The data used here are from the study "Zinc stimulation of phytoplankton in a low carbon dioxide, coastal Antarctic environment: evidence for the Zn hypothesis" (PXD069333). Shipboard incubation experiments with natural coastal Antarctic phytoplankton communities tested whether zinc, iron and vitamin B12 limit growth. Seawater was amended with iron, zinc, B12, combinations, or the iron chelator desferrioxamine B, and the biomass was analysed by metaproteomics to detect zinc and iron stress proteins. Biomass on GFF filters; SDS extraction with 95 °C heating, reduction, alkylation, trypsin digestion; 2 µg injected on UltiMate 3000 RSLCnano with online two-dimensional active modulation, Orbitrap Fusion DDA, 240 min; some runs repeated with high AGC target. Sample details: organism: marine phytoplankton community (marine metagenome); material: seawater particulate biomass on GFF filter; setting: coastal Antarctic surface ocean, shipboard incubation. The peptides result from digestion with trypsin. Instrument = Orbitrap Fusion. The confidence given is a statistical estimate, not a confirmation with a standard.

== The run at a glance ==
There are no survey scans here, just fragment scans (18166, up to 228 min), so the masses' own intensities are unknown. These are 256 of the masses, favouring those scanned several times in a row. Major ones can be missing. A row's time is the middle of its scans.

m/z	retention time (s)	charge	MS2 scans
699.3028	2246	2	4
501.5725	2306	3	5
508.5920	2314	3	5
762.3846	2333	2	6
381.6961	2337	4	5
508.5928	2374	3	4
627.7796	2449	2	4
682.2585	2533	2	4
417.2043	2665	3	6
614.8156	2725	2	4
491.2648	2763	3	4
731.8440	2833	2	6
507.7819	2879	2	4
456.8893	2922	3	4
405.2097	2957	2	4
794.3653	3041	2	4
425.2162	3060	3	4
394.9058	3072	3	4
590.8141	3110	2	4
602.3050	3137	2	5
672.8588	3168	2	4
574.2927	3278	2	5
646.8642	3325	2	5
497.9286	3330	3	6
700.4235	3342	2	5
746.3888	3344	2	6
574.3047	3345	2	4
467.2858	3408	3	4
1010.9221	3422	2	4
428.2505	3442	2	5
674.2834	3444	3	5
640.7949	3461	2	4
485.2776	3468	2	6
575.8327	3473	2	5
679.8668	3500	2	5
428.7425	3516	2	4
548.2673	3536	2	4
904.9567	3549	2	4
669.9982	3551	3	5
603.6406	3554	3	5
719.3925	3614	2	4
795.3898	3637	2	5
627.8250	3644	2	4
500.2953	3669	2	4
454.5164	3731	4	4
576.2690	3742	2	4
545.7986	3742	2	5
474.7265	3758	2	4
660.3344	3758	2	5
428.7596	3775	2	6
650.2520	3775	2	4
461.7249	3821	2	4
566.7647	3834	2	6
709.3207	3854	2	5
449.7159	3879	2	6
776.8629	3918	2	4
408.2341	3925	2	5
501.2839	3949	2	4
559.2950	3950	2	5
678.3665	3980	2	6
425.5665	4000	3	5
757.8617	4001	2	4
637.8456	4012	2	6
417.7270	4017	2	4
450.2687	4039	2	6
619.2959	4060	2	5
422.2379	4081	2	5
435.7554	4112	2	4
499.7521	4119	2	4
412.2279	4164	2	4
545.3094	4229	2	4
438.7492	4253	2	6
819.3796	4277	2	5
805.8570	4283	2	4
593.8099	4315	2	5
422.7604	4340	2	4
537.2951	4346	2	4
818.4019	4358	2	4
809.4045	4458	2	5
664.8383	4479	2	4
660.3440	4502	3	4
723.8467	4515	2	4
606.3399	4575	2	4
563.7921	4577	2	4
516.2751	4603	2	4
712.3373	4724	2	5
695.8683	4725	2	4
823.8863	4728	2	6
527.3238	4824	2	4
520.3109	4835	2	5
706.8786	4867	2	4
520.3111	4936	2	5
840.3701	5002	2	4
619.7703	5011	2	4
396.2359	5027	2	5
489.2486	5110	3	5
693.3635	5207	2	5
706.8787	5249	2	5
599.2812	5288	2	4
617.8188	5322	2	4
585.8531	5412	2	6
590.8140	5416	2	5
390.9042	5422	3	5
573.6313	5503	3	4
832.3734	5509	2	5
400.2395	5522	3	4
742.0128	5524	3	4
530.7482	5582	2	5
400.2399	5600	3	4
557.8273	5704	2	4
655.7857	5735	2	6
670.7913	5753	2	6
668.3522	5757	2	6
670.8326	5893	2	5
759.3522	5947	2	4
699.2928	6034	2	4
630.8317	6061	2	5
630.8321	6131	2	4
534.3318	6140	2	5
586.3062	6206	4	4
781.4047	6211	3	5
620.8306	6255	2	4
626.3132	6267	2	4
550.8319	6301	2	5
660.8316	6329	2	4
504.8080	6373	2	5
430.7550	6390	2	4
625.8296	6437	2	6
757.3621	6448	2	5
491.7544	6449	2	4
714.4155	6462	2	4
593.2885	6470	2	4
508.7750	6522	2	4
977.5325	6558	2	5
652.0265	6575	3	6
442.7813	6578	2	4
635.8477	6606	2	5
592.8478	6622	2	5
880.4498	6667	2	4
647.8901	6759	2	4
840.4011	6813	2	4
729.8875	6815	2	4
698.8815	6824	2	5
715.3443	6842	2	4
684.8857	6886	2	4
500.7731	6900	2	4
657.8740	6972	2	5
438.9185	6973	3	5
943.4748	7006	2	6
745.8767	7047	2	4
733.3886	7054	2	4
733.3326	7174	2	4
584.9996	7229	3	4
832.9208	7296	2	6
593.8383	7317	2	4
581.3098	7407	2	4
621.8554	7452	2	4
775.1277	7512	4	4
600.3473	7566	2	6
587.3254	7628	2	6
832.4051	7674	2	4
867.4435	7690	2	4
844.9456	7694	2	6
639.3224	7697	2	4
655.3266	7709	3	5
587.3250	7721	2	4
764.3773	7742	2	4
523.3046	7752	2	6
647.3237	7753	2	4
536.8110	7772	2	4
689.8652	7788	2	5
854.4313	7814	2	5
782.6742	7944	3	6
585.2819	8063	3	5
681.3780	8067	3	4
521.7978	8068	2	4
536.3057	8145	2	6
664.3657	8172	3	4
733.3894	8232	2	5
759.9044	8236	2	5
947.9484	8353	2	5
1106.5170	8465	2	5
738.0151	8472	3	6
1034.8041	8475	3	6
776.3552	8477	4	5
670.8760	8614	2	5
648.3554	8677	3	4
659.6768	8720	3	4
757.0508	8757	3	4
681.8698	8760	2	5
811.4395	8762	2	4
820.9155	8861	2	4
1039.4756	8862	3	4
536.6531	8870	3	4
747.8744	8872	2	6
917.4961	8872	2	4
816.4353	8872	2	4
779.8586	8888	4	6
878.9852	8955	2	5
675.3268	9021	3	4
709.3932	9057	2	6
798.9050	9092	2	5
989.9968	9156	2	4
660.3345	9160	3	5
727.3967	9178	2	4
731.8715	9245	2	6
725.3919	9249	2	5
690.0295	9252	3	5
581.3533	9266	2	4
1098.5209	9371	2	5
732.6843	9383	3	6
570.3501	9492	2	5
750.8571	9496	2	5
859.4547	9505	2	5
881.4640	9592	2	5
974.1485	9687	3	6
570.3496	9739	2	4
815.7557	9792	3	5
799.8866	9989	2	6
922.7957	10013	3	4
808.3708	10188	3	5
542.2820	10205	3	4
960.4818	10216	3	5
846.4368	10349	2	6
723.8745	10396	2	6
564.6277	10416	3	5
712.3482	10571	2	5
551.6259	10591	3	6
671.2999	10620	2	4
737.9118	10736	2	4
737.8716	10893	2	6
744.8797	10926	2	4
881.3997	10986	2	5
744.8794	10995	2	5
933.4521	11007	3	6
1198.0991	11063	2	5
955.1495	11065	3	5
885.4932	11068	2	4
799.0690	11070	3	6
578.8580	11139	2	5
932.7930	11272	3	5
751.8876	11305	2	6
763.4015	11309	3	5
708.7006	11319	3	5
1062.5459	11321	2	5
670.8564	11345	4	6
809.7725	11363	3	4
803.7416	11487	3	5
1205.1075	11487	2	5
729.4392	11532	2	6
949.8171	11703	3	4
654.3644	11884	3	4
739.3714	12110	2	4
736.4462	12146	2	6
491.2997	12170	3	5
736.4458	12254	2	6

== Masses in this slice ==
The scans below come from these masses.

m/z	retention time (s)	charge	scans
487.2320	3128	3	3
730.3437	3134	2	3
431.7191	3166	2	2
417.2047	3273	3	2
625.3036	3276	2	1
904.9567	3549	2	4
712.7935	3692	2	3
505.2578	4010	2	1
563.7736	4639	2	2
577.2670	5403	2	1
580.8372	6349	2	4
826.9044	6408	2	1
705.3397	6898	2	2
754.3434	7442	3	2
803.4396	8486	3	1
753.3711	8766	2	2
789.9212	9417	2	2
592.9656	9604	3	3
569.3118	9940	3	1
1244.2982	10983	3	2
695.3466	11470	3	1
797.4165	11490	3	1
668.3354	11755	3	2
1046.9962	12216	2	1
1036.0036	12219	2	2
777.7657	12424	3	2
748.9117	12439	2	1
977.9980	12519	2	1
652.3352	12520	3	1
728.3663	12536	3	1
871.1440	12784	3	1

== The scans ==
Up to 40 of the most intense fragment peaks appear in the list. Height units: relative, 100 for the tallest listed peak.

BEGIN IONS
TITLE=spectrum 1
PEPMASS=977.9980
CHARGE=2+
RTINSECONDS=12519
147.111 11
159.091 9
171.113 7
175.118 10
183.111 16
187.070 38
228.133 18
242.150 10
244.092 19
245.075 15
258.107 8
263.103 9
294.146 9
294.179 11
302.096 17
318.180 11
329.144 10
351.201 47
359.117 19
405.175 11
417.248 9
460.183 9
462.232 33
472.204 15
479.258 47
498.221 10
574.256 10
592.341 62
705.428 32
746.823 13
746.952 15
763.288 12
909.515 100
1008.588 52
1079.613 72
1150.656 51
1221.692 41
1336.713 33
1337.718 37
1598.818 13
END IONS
Marked peaks: y1+ +K (147.111); y2+ +F (294.179); y3+ +G (351.201); y4+ +Q (479.258); y5+ +L (592.341); y6+ +L (705.428); y8+ +GF (909.515); y9+ +V (1008.588); y10+ +A (1079.613); y11+ +A (1150.656); y12+ +A (1221.692); y13+ +D (1336.713); y15+ +DF (1598.818); b2+ +LG (171.113); b3+ +G (228.133); b5+ +ED (472.204); y4-NH3+ (462.232); int(GE) (187.070); int(LQ) (242.150); int(GGE) (244.092); int(ED) (245.075); int(DAA) (258.107); int(DF) (263.103); int(GED) (302.096); int(GFL) (318.180); int(DAAA) (329.144); int(GGED) (359.117); int(FDAA) (405.175); int(VGFL) (417.248); y13+ isotope (1337.718)
Hits: {"LGGEDFDAAAVGFLLQGFK": "99%"}

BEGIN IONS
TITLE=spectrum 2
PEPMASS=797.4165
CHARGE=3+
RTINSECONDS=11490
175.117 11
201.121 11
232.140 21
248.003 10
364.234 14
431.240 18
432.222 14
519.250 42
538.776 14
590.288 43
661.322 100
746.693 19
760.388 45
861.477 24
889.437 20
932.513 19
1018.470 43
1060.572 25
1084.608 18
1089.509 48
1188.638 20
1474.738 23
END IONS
Marked peaks: y1+ +R (175.117); y2+ +G (232.140); y4+ +AE (432.222); y5+ +S (519.250); y6+ +A (590.288); y7+ +A (661.322); y8+ +V (760.388); y9+ +E (889.437); y10+ +E (1018.470); y11+ +A (1089.509); b3+ +LLH (364.234); b8+ (861.477); b8++ (431.240); b9+ +A (932.513); b10+ +Q (1060.572); b11+ +Q (1188.638); int(LS) (201.121)
Hits: {"LLHPLSEAAQQLAEEVAASAEGR": "99%"}

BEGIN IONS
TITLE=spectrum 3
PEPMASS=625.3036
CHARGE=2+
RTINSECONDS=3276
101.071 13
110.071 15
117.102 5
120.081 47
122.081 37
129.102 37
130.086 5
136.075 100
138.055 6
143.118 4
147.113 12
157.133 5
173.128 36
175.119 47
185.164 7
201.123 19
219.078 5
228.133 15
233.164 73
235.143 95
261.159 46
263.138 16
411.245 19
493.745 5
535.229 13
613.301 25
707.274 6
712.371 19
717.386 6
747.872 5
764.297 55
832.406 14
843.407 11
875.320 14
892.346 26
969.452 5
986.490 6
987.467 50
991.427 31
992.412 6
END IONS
Marked peaks: y1+ +R (175.119); y3+ +VH (411.245); y5+ +SD (613.301); y6+ +V (712.371); y7+ +M (843.407); y9+ +GS (987.467); b2+ +YV (263.138); y9-H2O+ (969.452); a2+ (235.143); int(SM) (219.078); Imm-H (110.071); Imm-Y (136.075)
Hits: {"YVGSMVSDVHR": "99%"}
Another precursor seems to contribute: FIVQGGDC[Carbamidomethyl]AER, 2+, precursor 626.29. Ions: b2+ (261.159); y4+ (535.229); y6+ (707.274); y7+ (764.297); y9+ (991.427)

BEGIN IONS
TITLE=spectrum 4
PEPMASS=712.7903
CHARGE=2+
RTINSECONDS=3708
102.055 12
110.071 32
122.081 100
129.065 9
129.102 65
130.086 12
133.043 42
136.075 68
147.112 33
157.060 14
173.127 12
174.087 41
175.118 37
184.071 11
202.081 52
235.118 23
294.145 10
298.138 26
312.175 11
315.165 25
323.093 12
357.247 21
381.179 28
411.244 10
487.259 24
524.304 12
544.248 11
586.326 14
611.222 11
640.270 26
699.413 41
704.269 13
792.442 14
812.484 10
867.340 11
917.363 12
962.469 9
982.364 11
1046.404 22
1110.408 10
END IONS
Marked peaks: y1+ +K (147.112); y2+ +M[Oxidation] (294.145); y3+ +S (381.179); y4+ +Y (544.248); y5+ +C[Carbamidomethyl] (704.269); y6+ +Y (867.340); y8+ +EN (1110.408); b2+ +NS (202.081); b3+ +L (315.165); y1-H2O+ (129.102); y1-NH3+ (130.086); y5-CH4SO+ (640.270); b2-H2O+ (184.071); b3-NH3+ (298.138); a2+ (174.087); Imm-E (102.055); Imm-C(cam) (133.043); Imm-Y (136.075)
Hits: {"NSLENYC[Carbamidomethyl]YSM[Oxidation]K": "90%"}

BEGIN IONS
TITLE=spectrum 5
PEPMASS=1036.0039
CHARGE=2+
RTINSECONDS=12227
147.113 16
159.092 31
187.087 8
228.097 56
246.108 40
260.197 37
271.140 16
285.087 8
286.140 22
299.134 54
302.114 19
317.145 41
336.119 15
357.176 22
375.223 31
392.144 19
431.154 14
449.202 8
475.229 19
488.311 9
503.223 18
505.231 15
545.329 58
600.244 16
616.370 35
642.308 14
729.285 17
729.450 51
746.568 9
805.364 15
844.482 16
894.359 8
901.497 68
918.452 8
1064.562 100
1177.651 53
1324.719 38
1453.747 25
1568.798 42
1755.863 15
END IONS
Marked peaks: y1+ +K (147.113); y2+ +L (260.197); y3+ +D (375.223); y4+ +L (488.311); y5+ +G (545.329); y6+ +A (616.370); y7+ +L (729.450); y8+ +D (844.482); y9+ +G (901.497); y10+ +Y (1064.562); y11+ +I (1177.651); y12+ +F (1324.719); y13+ +E (1453.747); y14+ +D (1568.798); b3+ +SGT (246.108); b4+ +A (317.145); b5+ +W (503.223); b8+ +DEF (894.359); b3-H2O+ (228.097); b4-H2O+ (299.134); b6-H2O+ (600.244); b7-H2O+ (729.285); a5+ (475.229); int(GDL) (286.140); int(WD) (302.114); int(YGD) (336.119); int(GDLA) (357.176); int(DEF) (392.144); int(WDE) (431.154); int(IYGD) (449.202); int(DEFI) (505.231); Imm-W (159.092)
Hits: {"SGTAWDEFIYGDLAGLDLK": "99%"}

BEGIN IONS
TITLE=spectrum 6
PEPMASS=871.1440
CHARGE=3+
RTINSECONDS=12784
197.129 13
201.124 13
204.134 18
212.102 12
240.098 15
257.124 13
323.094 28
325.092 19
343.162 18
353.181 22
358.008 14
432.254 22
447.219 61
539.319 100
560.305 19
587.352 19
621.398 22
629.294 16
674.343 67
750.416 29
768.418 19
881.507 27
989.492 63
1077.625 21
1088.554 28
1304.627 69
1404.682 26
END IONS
Marked peaks: y2+ +GK (204.134); y4+ +NE (447.219); y5+ +L (560.305); y6+ +N (674.343); y9+ +DTV (989.492); y10+ +V (1088.554); y12+ +SE (1304.627); b2+ +QQ (257.124); b7+ (768.418); b8+ +L (881.507); b2-NH3+ (240.098); b3-NH3+ (353.181); b7-H2O+ (750.416); b10-H2O+ (1077.625); int(LS) (201.124)
Hits: {"QQLSPLTLLTLVSEVDTVNLNEGK": "90%"}

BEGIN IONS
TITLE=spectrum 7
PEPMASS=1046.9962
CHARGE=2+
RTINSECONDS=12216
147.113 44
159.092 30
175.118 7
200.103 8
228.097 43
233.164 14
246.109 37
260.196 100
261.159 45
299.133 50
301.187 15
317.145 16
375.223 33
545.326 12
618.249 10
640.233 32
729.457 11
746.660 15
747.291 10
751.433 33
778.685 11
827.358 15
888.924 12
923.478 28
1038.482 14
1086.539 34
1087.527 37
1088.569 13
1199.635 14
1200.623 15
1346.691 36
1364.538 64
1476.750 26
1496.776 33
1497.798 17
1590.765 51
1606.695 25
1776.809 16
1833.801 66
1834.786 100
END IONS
Relative to scan 5, this peptide measures about 21.98 Da heavier. Recurring here: that scan's b3+, b4+, y1+, y2+, y3+, y5+ and y7+. Shifted by that mass: that scan's y9+ to 923.478, y10+ to 1086.539, y11+ to 1199.635, y12+ to 1346.691, y14+ to 1590.765.
Marked peaks: y1+ +K (147.113); y2+ +L (260.196); y3+ +D (375.223); y5+ +GL (545.326); y7+ +LA (729.457); y9+ +GD[Cation:Na] (923.478); y10+ +Y (1086.539); y11+ +I (1199.635); y12+ +F (1346.691); y14+ +DE (1590.765); y15++ +W (888.924); b3+ +SGT (246.109); b4+ +A (317.145); b6+ +WD (618.249); b7+ +E (747.291); b12+ (1364.538); b17+ (1833.801); b3-H2O+ (228.097); b4-H2O+ (299.133); precursor-NH3++ (1038.482); int(FI-CO) (233.164); int(FI) (261.159); Imm-W (159.092)
Hits: {"SGTAWDEFIYGDLAGLDLK plus a sodium ion in place of a proton (+21.982 Da), site not determined": "90%"}

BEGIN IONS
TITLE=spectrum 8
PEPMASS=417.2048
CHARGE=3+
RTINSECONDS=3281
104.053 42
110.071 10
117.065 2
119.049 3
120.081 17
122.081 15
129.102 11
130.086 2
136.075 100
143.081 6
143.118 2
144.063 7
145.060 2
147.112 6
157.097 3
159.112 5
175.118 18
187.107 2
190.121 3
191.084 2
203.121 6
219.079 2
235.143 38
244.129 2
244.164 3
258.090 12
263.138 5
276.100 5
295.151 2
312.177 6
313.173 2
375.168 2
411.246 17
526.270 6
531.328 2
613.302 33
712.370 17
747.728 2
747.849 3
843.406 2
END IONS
The same neutral mass as scan 3, at another charge and at about the same time. Shared peaks include scan 3's b2+, y1+, y3+, y5+, y6+ and y7+.
Marked peaks: y1+ +R (175.118); y2+ +H (312.177); y3+ +V (411.246); y4+ +D (526.270); y5+ +S (613.302); y6+ +V (712.370); y7+ +M (843.406); b2+ +YV (263.138); y2-NH3+ (295.151); a2+ (235.143); int(GS-CO) (117.065); int(VG-CO) (129.102); int(GS) (145.060); int(VG) (157.097); int(VS-CO) (159.112); int(VS) (187.107); int(SM-CO) (191.084); int(SM) (219.079); int(VGS) (244.129); int(GSM-H2O) (258.090); int(GSM) (276.100); int(VGSM) (375.168); Imm-M (104.053); Imm-H (110.071); Imm-Y (136.075)
Hits: {"YVGSMVSDVHR": "99%"}

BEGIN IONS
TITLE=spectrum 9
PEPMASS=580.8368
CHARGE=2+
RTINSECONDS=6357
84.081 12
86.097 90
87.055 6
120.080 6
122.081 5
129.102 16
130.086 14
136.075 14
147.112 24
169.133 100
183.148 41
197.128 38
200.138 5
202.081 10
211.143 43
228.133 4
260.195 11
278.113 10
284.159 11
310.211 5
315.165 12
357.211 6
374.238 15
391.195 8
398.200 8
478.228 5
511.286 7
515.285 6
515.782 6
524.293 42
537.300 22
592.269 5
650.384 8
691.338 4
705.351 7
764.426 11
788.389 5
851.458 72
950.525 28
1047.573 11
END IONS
Marked peaks: y1+ +K (147.112); y2+ +I (260.195); y3+ +N (374.238); y4+ +Y (537.300); y5+ +I (650.384); y6+ +N (764.426); y7+ +S (851.458); y8+ +V (950.525); y9+ +P (1047.573); y9++ (524.293); b2+ +LP (211.143); b3+ +V (310.211); b5+ +SN (511.286); y1-H2O+ (129.102); y1-NH3+ (130.086); y3-NH3+ (357.211); y9-H2O++ (515.285); y9-NH3++ (515.782); a2+ (183.148); int(PV-CO) (169.133); int(PV) (197.128); int(NI-CO) (200.138); int(SN) (202.081); int(NI) (228.133); int(YN) (278.113); int(PVS) (284.159); int(SNI) (315.165); int(NIY) (391.195); int(PVSN) (398.200); int(SNIY) (478.228); Imm-K-NH3 (84.081); Imm-L/I (86.097); Imm-N (87.055); Imm-Y (136.075)
Hits: {"LPVSNIYNIK": "75%"}

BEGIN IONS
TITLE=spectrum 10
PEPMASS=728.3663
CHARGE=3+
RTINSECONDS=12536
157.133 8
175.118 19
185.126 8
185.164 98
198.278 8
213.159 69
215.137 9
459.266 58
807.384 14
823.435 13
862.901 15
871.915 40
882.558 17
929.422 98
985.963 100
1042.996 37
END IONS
Marked peaks: y1+ +R (175.118); y4+ +NGL (459.266); y14++ (807.384); y15++ +E (871.915); y16++ +D (929.422); y17++ +L (985.963); b2+ +VL (213.159); y15-H2O++ (862.901); a2+ (185.164)
Hits: {"VLLDEGLIESFEELDNGLR + a sodium ion in place of a proton (+21.982 Da) (site open)": "40%"}

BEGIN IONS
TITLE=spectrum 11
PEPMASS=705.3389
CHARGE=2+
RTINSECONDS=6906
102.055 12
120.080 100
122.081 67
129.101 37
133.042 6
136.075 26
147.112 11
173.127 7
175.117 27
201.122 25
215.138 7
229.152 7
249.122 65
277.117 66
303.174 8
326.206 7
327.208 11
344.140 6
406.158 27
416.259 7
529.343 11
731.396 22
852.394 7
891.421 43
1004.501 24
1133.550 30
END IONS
Marked peaks: y1+ +R (175.117); y2+ +Q (303.174); y3+ +I (416.259); y4+ +L (529.343); y6+ +SD (731.396); y7+ +C[Carbamidomethyl] (891.421); y8+ +L (1004.501); y9+ +E (1133.550); b2+ +FE (277.117); b3+ +E (406.158); a2+ (249.122); Imm-E (102.055); Imm-F (120.080); Imm-C(cam) (133.042)
Hits: {"FEELC[Carbamidomethyl]SDLIQR": "99%"}

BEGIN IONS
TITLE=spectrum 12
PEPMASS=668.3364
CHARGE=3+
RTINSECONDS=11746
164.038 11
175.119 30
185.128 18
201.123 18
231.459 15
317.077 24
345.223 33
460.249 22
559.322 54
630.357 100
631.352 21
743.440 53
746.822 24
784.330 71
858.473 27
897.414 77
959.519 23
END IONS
Marked peaks: y1+ +R (175.119); y3+ +AV (345.223); y4+ +D (460.249); y5+ +V (559.322); y6+ +A (630.357); y7+ +I (743.440); y8+ +D (858.473); y9+ +T (959.519); b7+ (784.330); b8+ +L (897.414); int(LA) (185.128)
Hits: {"M[Oxidation]HAELADLFTDIAVDAVR": "99%"}

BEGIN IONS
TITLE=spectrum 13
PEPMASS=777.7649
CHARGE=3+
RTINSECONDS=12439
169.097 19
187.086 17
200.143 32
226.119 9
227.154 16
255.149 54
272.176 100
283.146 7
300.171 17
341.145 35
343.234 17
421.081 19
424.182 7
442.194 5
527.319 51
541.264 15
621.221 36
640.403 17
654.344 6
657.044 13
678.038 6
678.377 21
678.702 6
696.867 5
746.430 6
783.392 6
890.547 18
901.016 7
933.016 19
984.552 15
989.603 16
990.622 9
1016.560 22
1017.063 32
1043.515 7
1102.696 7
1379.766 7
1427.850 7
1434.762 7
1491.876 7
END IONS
Marked peaks: b2+ +PA (169.097); b3+ +G (226.119); b4+ +D (341.145); b5+ +T (442.194); b6+ +V (541.264); b7+ +L (654.344); b8+ +E (783.392); b10+ +M[Oxidation]I (1043.515); b13++ +VLH (696.867); b5-H2O+ (424.182)
Hits: {"PAGDTVLEM[Oxidation]IVLHLPSPAKAQK": "90%"}

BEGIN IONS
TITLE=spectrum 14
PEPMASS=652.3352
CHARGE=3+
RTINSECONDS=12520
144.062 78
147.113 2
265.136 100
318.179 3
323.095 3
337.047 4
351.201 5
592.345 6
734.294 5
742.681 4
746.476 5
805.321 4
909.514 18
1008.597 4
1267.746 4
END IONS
The same neutral mass as scan 1, at another charge and at about the same time. Shared peaks include that scan's y1+, y3+, y5+, y8+ and y9+.
Marked peaks: y1+ +K (147.113); y3+ +GF (351.201); y5+ +LQ (592.345); y8+ +GFL (909.514); y9+ +V (1008.597); b7+ (734.294); b8+ +A (805.321)
Hits: {"LGGEDFDAAAVGFLLQGFK": "90%"}

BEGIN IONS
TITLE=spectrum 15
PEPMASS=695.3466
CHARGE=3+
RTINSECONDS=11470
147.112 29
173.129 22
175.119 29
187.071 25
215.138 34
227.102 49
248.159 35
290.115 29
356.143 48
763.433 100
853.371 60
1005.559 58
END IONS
Marked peaks: y1+ +K (147.112); y2+ +T (248.159); y7+ (763.433); y9+ +EI (1005.559); b2+ +GE (187.071); b7+ (853.371); int(LT) (215.138); int(PE) (227.102); int(SAM) (290.115); int(PEE) (356.143)
Hits: {"GEEKDFFPEEISAMILTK": "90%"}

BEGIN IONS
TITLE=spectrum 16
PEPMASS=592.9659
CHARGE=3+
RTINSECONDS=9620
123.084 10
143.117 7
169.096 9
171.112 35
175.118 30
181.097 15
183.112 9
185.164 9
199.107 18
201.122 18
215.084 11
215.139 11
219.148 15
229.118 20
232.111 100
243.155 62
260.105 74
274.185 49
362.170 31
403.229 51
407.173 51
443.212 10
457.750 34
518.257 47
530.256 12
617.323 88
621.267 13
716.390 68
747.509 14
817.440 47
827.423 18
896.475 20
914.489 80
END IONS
Marked peaks: y1+ +R (175.118); y2+ +V (274.185); y3+ +E (403.229); y4+ +D (518.257); y5+ +V (617.323); y6+ +V (716.390); y7+ +T (817.440); y8+ +P (914.489); y8++ (457.750); b2+ +C[Carbamidomethyl]V (260.105); b3+ +F (407.173); b5+ +VD (621.267); y8-H2O+ (896.475); a2+ (232.111); int(PT-CO) (171.112); int(PT-H2O) (181.097); int(TV-H2O) (183.112); int(PT) (199.107); int(TV) (201.122); int(DL) (229.118); int(FVD) (362.170); int(VVDE) (443.212)
Hits: {"C[Carbamidomethyl]VFVDLEPTVVDEVR": "99%"}

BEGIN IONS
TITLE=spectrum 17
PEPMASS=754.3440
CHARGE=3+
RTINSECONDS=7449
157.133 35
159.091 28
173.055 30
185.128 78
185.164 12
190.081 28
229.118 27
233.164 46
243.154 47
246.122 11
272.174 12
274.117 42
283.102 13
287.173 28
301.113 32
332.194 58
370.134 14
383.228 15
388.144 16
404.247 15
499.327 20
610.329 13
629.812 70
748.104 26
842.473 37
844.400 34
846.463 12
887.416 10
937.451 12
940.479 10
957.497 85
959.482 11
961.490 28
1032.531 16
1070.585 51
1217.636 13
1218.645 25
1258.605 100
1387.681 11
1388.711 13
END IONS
Marked peaks: y3+ +KEK (404.247); y7+ (846.463); y8+ +D (961.490); y9+ +A (1032.531); y11+ +PE (1258.605); y11++ (629.812); y15++ (844.400); y16++ +W (937.451); b2+ +DG (173.055); b3+ +Q (301.113); b4+ +S (388.144); y4-H2O+ (499.327); b3-H2O+ (283.102); b4-H2O+ (370.134); Imm-W (159.091)
Hits: {"DGQSWLDSNPEADAEEIKEK": "90%"}

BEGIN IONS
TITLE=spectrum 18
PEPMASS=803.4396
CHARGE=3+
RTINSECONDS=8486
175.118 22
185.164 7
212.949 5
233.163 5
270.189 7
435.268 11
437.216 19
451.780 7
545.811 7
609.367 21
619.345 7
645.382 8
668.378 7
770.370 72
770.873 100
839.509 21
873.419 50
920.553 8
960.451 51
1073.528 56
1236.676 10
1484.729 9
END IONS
Marked peaks: y1+ +R (175.118); y7+ (873.419); y7++ (437.216); y8+ +S (960.451); y9+ +I (1073.528); b2+ +LR (270.189); b5+ +PLE (609.367); b8+ +PTL (920.553); b11+ +STQ (1236.676); b12++ +V (668.378); b8-H2O++ (451.780); b10-H2O++ (545.811)
Hits: {"LRPLEPTLSTQVISPQALEC[Carbamidomethyl]R": "90%"}

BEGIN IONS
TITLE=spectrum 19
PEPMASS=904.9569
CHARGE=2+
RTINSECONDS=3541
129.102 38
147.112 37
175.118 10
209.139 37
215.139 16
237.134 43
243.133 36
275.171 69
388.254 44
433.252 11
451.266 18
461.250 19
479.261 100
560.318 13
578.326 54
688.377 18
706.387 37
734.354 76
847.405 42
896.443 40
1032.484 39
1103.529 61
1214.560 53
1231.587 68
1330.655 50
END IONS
Marked peaks: y1+ +K (147.112); y3+ +GA (275.171); y4+ +I (388.254); y8+ (847.405); y10+ +GQ (1032.484); y11+ +A (1103.529); y12+ +Q (1231.587); y13+ +V (1330.655); y14++ +H (734.354); b2+ +EI (243.133); b4+ +VH (479.261); b5+ +V (578.326); b6+ +Q (706.387); y1-H2O+ (129.102); y12-NH3+ (1214.560); b4-H2O+ (461.250); b5-H2O+ (560.318); b6-H2O+ (688.377); a2+ (215.139); a4+ (451.266); precursor-NH3++ (896.443); int(VH-CO) (209.139); int(VH) (237.134)
Hits: {"EIVHVQAGQC[Carbamidomethyl]GNQIGAK": "99%"}

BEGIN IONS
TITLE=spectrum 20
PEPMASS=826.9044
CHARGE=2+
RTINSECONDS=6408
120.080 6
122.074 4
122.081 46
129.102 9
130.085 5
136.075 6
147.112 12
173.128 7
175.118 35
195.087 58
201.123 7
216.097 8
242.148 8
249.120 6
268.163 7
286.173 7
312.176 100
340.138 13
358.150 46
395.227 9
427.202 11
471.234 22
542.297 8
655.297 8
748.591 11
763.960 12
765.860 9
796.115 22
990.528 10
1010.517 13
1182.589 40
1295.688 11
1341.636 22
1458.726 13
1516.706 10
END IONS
Marked peaks: y1+ +R (175.118); y2+ +H (312.176); y3+ +D (427.202); y8+ (1010.517); y10+ +GD (1182.589); y12+ +YI (1458.726); b2+ +HG (195.087); b3+ +Y (358.150); b4+ +I (471.234); b12+ (1341.636); b3-H2O+ (340.138); Imm-Y (136.075)
Hits: {"HGYIGDLEIIDDHR": "99%"}

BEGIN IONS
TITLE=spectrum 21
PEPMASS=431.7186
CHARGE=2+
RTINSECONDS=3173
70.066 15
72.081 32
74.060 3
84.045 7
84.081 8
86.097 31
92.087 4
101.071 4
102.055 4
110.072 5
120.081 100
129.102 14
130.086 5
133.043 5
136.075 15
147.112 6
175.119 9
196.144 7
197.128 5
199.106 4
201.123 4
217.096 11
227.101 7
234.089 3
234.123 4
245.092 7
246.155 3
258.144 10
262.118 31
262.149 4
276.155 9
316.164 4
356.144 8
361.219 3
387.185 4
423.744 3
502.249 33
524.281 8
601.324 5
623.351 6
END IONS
Marked peaks: y1+ +K (147.112); y2+ +E (276.155); y4+ +PE (502.249); y5+ +V (601.324); b2+ +FN (262.118); y1-H2O+ (129.102); y1-NH3+ (130.086); y2-H2O+ (258.144); y3-H2O+ (387.185); b2-NH3+ (245.092); a2+ (234.123); int(VP) (197.128); int(PE-CO) (199.106); int(PE) (227.101); int(PEE) (356.144); Imm-P (70.066); Imm-V (72.081); Imm-E-H2O (84.045); Imm-K-NH3 (84.081); Imm-E (102.055); Imm-F (120.081)
Hits: {"FNVPEEK": "95%"}

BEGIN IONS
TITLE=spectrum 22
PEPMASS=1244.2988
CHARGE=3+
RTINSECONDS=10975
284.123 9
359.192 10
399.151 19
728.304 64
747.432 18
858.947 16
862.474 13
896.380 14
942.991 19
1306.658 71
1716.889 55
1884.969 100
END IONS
Marked peaks: y7+ (747.432); y16+ (1716.889); y16++ (858.947); y18+ +PA (1884.969); y18++ (942.991); b4+ (359.192); int(PAD) (284.123); int(PADD) (399.151)
Hits: {"GSITSVQAIYVPADDLTDPAPATTFSHLDATTVLSR": "60%"}

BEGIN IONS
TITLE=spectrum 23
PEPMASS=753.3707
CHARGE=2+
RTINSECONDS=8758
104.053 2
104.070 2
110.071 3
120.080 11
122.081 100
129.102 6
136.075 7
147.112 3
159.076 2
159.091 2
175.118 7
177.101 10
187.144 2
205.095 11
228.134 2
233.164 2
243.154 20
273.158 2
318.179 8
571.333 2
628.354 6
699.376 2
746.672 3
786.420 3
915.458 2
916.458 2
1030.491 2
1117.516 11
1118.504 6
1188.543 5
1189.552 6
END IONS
Marked peaks: y1+ +R (175.118); y4+ +PWL (571.333); y5+ +G (628.354); y6+ +A (699.376); y7+ +S (786.420); y8+ +E (915.458); y9+ +D (1030.491); y10+ +S (1117.516); y11+ +A (1188.543); b2+ +GF (205.095); b3+ +L (318.179); a2+ (177.101); Imm-F (120.080); Imm-W (159.091); y8+ isotope (916.458); y11+ isotope (1189.552)
Hits: {"GFLASDESAGPWLR": "99%"}

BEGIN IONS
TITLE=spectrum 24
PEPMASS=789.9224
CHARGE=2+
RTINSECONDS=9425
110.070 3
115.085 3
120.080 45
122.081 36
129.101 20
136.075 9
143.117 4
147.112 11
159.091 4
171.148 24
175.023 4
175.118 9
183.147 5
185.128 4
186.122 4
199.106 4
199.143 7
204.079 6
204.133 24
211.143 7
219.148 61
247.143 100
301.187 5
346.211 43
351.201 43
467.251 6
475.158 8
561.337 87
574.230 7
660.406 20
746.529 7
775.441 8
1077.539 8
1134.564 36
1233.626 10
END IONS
Marked peaks: y1+ +K (147.112); y2+ +G (204.133); y3+ +F (351.201); y5+ +PI (561.337); y6+ +V (660.406); y9+ +C[Propionamide]QD (1077.539); y10+ +G (1134.564); y11+ +V (1233.626); b2+ +FV (247.143); b3+ +V (346.211); y1-H2O+ (129.101); y2-H2O+ (186.122); a2+ (219.148); int(VV-CO) (171.148); int(PI-CO) (183.147); int(VV) (199.143); int(PI) (211.143); int(GC[Propionamide]QD) (475.158); Imm-F (120.080)
Hits: {"FVVVGC[Propionamide]QDVPIFGK": "70%"}

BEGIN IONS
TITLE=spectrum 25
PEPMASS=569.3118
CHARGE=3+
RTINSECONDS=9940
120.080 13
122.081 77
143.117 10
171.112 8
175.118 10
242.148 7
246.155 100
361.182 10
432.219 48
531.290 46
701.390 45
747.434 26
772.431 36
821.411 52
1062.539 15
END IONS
Marked peaks: y1+ +R (175.118); y2+ +A (246.155); y3+ +D (361.182); y4+ +A (432.219); y5+ +V (531.290); y7+ +GL (701.390); y8+ +A (772.431); b8+ (821.411); int(GI-CO) (143.117); int(GI) (171.112); int(GIA) (242.148)
Hits: {"IDDHVGIAIAGLVADAR": "99%"}

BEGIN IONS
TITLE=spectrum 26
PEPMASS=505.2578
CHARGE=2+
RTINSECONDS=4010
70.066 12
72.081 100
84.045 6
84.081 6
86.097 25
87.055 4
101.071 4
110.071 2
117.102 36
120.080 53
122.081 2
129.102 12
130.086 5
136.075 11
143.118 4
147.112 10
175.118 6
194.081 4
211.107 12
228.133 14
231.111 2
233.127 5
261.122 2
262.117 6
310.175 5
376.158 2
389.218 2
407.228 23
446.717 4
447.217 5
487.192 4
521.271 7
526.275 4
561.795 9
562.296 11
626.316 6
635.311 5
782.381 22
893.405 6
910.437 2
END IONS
Marked peaks: y1+ +K (147.112); y2+ +Y (310.175); y3+ +P (407.228); y4+ +N (521.271); y5+ +N (635.311); y6+ +F (782.381); y7+ +Q (910.437); b2+ +VQ (228.133); y1-H2O+ (129.102); y1-NH3+ (130.086); y3-H2O+ (389.218); y7-NH3+ (893.405); b2-NH3+ (211.107); int(PY-CO) (233.127); int(PY) (261.122); int(FN) (262.117); int(FNN) (376.158); Imm-P (70.066); Imm-V (72.081); Imm-Q-NH3 (84.045); Imm-K-NH3 (84.081); Imm-N (87.055); Imm-Q (101.071); Imm-F (120.080); Imm-Y (136.075)
Hits: {"VQFNNPYK": "99%"}

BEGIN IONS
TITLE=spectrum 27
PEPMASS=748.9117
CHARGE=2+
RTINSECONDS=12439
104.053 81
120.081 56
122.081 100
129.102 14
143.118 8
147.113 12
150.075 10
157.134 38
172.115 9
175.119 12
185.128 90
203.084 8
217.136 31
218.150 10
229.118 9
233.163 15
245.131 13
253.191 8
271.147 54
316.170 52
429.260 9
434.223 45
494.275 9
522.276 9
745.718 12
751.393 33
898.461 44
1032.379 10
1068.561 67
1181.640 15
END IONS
Marked peaks: y1+ +K (147.113); y4+ +AES (434.223); y7+ +GFL (751.393); y8+ +F (898.461); y10+ +GI (1068.561); y11+ +I (1181.640); b2+ +LA (185.128); b3+ +M (316.170); b4+ +I (429.260); y1-H2O+ (129.102); a2+ (157.134); int(AM) (203.084); int(MI-CO) (217.136); int(MI) (245.131); Imm-M (104.053); Imm-F (120.081)
Hits: {"LAMIGIFGFLAESK": "99%"}

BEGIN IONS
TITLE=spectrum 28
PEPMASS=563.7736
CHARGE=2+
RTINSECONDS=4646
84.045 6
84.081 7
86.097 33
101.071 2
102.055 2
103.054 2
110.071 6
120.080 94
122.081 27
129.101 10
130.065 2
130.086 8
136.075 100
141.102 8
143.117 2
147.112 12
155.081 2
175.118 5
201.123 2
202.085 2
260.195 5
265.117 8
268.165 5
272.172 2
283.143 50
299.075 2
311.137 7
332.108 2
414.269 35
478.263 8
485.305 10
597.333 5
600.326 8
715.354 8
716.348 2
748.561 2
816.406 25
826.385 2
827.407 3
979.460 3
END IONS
Marked peaks: y1+ +K (147.112); y2+ +L (260.195); y4+ +PG (414.269); y5+ +A (485.305); y6+ +D (600.326); y7+ +D (715.354); y8+ +T (816.406); y9+ +Y (979.460); b2+ +FY (311.137); y1-H2O+ (129.101); y1-NH3+ (130.086); a2+ (283.143); int(PG) (155.081); int(YT) (265.117); int(PGL) (268.165); int(TDD) (332.108); Imm-K-NH3 (84.081); Imm-L/I (86.097); Imm-F (120.080); Imm-Y (136.075)
Hits: {"FYTDDAPGLK": "99%"}

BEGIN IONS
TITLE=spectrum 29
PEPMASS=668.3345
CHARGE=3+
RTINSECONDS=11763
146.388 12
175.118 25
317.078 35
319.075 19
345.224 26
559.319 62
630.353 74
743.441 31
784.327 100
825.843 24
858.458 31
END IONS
The same precursor as scan 12 and at about the same time. The peaks in common include scan 12's b7+, y1+, y3+, y5+, y6+, y7+ and y8+.
Marked peaks: y1+ +R (175.118); y3+ +AV (345.224); y5+ +VD (559.319); y6+ +A (630.353); y7+ +I (743.441); y8+ +D (858.458); b7+ (784.327)
Hits: {"M[Oxidation]HAELADLFTDIAVDAVR": "90%"}

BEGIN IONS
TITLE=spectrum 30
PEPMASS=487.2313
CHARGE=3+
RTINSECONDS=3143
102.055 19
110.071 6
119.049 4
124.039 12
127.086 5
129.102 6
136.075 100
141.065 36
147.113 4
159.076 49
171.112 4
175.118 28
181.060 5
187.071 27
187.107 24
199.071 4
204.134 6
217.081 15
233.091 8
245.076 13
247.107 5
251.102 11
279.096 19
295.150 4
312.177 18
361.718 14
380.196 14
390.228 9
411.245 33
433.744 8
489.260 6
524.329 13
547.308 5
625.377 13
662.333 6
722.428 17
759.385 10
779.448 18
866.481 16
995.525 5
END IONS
Marked peaks: y1+ +R (175.118); y2+ +H (312.177); y3+ +V (411.245); y4+ +I (524.329); y5+ +T (625.377); y6+ +P (722.428); y6++ (361.718); y7+ +G (779.448); y7++ (390.228); y8+ +S (866.481); y8++ (433.744); y9+ +E (995.525); b2+ +GE (187.071); y2-NH3+ (295.150); y9-H2O++ (489.260); a2+ (159.076); int(ES-H2O) (199.071); int(ES) (217.081); int(DE) (245.076); int(YD-CO) (251.102); int(YD) (279.096); Imm-E (102.055); Imm-H (110.071); Imm-Y (136.075)
Hits: {"GEYDESGPTIVHR": "99%"}

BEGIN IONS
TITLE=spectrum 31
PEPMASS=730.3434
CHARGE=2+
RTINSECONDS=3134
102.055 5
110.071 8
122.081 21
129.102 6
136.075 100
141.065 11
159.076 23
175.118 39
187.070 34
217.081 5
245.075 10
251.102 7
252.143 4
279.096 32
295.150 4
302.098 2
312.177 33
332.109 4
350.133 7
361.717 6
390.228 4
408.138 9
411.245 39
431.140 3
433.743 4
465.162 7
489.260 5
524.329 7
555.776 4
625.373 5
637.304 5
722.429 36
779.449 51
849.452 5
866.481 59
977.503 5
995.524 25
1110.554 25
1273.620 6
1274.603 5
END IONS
Same neutral mass as scan 30, in a different charge state and at about the same time. Recurring here: scan 30's y5+, y6+, y6++, y7+, y7++, y8+, y8++ and y9+.
Marked peaks: y1+ +R (175.118); y2+ +H (312.177); y3+ +V (411.245); y4+ +I (524.329); y5+ +T (625.373); y6+ +P (722.429); y6++ (361.717); y7+ +G (779.449); y7++ (390.228); y8+ +S (866.481); y8++ (433.743); y9+ +E (995.524); y10+ +D (1110.554); y10++ (555.776); y11+ +Y (1273.620); y11++ (637.304); b2+ +GE (187.070); b3+ +Y (350.133); b4+ +D (465.162); y2-NH3+ (295.150); y8-NH3+ (849.452); y9-H2O+ (977.503); y9-H2O++ (489.260); a2+ (159.076); int(ES) (217.081); int(DE) (245.075); int(YD-CO) (251.102); int(YD) (279.096); int(DES) (332.109); int(EYD) (408.138); Imm-E (102.055); Imm-H (110.071); Imm-Y (136.075)
Hits: {"GEYDESGPTIVHR": "99%"}

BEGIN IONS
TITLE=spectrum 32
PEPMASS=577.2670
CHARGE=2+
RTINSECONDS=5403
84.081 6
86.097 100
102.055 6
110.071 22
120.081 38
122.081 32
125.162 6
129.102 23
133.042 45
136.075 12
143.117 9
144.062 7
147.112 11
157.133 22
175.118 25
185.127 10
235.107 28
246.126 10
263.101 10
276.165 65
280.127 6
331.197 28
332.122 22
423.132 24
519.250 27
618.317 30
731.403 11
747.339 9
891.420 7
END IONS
Marked peaks: y1+ +R (175.118); y2+ +T (276.165); y5+ +AGD (519.250); y6+ +V (618.317); y7+ +I (731.403); b2+ +DF (263.101); b3+ +C[Carbamidomethyl] (423.132); a2+ (235.107); Imm-L/I (86.097); Imm-F (120.081); Imm-C(cam) (133.042)
Hits: {"DFC[Carbamidomethyl]IVAGDTR": "99%"}

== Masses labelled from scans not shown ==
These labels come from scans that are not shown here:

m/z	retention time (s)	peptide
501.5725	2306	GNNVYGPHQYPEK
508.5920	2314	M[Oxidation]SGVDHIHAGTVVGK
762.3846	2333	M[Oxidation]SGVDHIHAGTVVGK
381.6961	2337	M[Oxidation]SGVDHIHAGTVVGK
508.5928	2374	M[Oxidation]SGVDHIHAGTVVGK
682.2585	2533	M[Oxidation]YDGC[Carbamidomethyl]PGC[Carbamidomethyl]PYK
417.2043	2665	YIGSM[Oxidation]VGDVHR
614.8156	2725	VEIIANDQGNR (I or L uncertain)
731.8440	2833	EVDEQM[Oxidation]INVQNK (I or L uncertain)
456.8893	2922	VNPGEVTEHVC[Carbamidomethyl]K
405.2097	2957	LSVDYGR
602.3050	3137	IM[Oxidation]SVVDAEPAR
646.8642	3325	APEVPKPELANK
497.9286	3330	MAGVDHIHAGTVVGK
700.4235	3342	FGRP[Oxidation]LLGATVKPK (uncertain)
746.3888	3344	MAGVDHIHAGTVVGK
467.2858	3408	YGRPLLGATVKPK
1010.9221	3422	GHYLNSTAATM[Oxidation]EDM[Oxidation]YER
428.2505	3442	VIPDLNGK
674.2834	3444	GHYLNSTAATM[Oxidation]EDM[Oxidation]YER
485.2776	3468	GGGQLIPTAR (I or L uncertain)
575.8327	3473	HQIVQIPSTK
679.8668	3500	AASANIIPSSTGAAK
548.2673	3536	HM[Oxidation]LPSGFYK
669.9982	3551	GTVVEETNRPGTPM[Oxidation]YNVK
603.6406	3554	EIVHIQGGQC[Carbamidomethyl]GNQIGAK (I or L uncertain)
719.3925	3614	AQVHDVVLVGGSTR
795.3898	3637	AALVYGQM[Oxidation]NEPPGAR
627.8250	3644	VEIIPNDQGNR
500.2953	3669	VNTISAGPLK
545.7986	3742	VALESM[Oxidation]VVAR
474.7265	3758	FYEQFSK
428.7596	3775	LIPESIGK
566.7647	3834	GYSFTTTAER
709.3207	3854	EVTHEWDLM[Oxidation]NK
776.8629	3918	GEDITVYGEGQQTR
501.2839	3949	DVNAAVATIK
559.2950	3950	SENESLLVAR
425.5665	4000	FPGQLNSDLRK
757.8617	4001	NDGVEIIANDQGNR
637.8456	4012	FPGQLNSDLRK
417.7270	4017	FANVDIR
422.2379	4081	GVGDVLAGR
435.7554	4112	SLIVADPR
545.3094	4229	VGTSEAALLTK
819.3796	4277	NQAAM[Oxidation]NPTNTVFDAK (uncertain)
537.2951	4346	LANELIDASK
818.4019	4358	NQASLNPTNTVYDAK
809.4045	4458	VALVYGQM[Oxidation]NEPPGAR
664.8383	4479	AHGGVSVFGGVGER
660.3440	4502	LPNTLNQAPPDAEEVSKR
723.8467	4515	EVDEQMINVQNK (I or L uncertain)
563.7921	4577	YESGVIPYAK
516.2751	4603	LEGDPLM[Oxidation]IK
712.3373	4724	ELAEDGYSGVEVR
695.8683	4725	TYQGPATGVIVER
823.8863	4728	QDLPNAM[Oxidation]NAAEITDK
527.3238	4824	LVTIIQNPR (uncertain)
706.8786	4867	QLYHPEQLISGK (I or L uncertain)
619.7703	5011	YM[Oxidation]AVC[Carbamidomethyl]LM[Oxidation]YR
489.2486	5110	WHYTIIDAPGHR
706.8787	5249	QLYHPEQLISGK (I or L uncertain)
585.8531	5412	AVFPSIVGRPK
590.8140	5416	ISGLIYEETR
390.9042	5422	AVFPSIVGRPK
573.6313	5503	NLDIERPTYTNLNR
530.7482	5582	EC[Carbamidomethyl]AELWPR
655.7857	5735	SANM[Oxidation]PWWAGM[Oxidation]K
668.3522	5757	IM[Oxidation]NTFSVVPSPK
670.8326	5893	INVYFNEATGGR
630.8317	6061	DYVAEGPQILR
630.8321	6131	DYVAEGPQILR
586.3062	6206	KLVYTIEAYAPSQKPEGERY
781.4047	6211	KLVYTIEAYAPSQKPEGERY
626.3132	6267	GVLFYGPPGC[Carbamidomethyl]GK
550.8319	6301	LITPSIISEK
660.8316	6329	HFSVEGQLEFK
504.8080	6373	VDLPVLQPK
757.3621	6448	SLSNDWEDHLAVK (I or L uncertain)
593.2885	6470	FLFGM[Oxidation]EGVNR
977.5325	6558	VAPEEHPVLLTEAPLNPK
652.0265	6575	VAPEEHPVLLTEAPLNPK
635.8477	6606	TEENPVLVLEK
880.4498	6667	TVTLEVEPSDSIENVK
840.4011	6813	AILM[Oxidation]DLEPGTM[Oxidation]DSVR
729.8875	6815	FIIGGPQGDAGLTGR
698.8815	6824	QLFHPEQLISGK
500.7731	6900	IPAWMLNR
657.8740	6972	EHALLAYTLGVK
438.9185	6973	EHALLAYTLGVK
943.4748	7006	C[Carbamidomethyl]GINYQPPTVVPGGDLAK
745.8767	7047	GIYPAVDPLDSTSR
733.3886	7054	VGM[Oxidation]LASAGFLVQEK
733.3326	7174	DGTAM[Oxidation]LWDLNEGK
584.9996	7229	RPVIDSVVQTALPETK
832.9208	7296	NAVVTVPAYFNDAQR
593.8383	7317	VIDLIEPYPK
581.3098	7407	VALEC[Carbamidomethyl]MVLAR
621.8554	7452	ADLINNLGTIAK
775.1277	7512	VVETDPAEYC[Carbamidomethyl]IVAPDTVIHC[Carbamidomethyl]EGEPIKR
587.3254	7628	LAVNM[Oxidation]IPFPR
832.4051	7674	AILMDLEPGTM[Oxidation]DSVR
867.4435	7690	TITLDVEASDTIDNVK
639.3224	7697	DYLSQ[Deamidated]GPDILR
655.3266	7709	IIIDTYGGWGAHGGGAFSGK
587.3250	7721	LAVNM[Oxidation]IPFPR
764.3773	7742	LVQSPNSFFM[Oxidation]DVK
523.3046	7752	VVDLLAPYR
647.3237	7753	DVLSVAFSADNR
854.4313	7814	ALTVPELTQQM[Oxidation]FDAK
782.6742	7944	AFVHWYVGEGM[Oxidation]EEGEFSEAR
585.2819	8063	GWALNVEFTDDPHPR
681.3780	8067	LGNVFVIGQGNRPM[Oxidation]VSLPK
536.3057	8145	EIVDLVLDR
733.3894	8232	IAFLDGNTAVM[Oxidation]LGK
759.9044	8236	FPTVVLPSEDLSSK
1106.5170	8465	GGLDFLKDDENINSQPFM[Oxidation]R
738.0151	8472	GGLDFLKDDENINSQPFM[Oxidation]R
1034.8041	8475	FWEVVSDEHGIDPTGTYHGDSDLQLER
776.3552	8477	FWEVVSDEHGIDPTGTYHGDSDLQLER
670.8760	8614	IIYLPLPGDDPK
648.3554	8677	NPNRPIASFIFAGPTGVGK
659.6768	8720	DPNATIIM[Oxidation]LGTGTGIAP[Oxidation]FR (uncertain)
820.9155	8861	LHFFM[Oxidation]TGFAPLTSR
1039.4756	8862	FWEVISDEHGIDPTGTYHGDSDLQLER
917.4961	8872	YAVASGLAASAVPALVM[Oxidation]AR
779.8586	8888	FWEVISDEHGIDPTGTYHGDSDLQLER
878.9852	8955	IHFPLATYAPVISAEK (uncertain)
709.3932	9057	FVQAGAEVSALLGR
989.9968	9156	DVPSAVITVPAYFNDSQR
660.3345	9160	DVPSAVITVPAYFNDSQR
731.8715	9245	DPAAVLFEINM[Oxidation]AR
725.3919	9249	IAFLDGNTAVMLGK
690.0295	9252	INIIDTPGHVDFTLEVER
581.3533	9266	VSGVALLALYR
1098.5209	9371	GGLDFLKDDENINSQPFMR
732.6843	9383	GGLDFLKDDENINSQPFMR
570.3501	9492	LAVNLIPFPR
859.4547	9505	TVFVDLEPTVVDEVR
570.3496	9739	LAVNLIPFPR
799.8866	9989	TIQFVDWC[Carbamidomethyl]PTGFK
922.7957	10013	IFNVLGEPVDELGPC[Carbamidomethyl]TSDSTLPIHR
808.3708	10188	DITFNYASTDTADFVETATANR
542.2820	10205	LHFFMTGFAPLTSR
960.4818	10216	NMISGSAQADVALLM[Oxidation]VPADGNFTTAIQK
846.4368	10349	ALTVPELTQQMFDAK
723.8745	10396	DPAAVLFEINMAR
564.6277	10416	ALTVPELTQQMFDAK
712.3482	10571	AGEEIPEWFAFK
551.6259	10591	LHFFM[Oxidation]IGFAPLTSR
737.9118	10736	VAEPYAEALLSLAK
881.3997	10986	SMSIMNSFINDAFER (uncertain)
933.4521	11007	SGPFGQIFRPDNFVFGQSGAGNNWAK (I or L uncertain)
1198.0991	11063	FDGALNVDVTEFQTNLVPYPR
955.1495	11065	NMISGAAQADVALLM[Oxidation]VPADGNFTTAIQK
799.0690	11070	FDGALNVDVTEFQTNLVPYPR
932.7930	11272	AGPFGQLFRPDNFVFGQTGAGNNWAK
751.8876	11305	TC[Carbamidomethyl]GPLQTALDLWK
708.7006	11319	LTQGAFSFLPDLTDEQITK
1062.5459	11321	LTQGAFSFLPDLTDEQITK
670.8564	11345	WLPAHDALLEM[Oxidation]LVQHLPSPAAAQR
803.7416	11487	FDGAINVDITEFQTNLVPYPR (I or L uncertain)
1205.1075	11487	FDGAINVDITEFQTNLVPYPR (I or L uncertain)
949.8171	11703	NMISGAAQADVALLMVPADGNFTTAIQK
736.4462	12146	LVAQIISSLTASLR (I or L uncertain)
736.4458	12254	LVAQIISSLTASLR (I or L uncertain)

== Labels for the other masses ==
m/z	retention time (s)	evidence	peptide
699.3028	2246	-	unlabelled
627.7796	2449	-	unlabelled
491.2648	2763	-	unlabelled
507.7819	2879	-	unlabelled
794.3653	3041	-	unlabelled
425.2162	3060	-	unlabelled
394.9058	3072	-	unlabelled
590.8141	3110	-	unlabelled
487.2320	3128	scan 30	GEYDESGPTIVHR
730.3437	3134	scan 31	GEYDESGPTIVHR
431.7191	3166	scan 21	FNVPEEK
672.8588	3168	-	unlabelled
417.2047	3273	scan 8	YVGSMVSDVHR
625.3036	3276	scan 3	YVGSMVSDVHR
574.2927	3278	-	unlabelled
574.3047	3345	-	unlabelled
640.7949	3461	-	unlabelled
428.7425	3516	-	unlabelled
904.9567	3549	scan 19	EIVHVQAGQC[Carbamidomethyl]GNQIGAK
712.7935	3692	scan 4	NSLENYC[Carbamidomethyl]YSM[Oxidation]K
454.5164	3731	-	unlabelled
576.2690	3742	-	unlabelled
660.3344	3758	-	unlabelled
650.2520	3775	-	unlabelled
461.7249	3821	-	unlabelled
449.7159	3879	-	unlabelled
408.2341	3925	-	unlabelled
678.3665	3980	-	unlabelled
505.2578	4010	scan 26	VQFNNPYK
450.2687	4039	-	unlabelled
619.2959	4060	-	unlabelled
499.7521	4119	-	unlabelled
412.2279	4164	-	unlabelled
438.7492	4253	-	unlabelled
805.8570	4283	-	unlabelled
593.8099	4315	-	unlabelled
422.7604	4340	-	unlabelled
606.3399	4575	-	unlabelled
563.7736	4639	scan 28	FYTDDAPGLK
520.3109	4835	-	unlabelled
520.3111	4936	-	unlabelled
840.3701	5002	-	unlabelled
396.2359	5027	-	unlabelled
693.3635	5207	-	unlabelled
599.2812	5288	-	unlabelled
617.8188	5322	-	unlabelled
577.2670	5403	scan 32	DFC[Carbamidomethyl]IVAGDTR
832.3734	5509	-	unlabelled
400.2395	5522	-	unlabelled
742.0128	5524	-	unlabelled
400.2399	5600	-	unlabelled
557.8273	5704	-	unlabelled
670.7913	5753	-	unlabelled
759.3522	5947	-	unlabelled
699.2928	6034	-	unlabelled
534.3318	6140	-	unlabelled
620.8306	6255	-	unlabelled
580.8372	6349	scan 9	LPVSNIYNIK (uncertain)
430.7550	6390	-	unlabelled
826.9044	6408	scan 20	HGYIGDLEIIDDHR
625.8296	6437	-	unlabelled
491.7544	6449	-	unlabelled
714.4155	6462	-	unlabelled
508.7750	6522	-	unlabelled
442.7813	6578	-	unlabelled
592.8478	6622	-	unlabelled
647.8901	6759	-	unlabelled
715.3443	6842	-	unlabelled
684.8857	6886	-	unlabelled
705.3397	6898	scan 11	FEELC[Carbamidomethyl]SDLIQR
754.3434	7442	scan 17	DGQSWLDSNPEADAEEIKEK
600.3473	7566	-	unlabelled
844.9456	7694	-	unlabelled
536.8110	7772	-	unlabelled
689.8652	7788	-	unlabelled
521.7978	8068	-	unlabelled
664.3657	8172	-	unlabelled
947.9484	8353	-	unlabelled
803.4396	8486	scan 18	LRPLEPTLSTQVISPQALEC[Carbamidomethyl]R
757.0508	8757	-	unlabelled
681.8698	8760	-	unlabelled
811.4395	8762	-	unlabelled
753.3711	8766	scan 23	GFLASDESAGPWLR
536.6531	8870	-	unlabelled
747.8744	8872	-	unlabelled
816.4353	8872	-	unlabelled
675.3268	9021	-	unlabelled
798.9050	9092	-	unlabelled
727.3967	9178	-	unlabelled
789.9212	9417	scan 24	FVVVGC[Propionamide]QDVPIFGK (uncertain)
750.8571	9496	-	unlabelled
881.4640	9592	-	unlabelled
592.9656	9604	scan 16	C[Carbamidomethyl]VFVDLEPTVVDEVR
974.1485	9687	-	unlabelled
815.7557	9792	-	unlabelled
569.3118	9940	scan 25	IDDHVGIAIAGLVADAR
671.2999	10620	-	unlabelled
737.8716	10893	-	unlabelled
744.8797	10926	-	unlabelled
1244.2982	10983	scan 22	GSITSVQAIYVPADDLTDPAPATTFSHLDATTVLSR (uncertain)
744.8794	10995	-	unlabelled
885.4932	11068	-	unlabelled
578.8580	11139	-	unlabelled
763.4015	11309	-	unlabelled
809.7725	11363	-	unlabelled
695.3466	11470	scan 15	GEEKDFFPEEISAMILTK
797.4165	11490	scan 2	LLHPLSEAAQQLAEEVAASAEGR
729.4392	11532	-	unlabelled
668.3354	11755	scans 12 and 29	M[Oxidation]HAELADLFTDIAVDAVR
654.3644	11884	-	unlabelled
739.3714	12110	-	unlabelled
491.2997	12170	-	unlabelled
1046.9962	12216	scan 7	SGTAWDEFIYGDLAGLDLK and a sodium ion in place of a proton (+21.982 Da), position not fixed by the fragments
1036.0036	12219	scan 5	SGTAWDEFIYGDLAGLDLK
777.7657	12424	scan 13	PAGDTVLEM[Oxidation]IVLHLPSPAKAQK
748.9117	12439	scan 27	LAMIGIFGFLAESK
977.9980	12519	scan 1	LGGEDFDAAAVGFLLQGFK
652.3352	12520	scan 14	LGGEDFDAAAVGFLLQGFK
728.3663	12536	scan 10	VLLDEGLIESFEELDNGLR plus a sodium ion in place of a proton (+21.982 Da), site not determined (only a guess)
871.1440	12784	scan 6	QQLSPLTLLTLVSEVDTVNLNEGK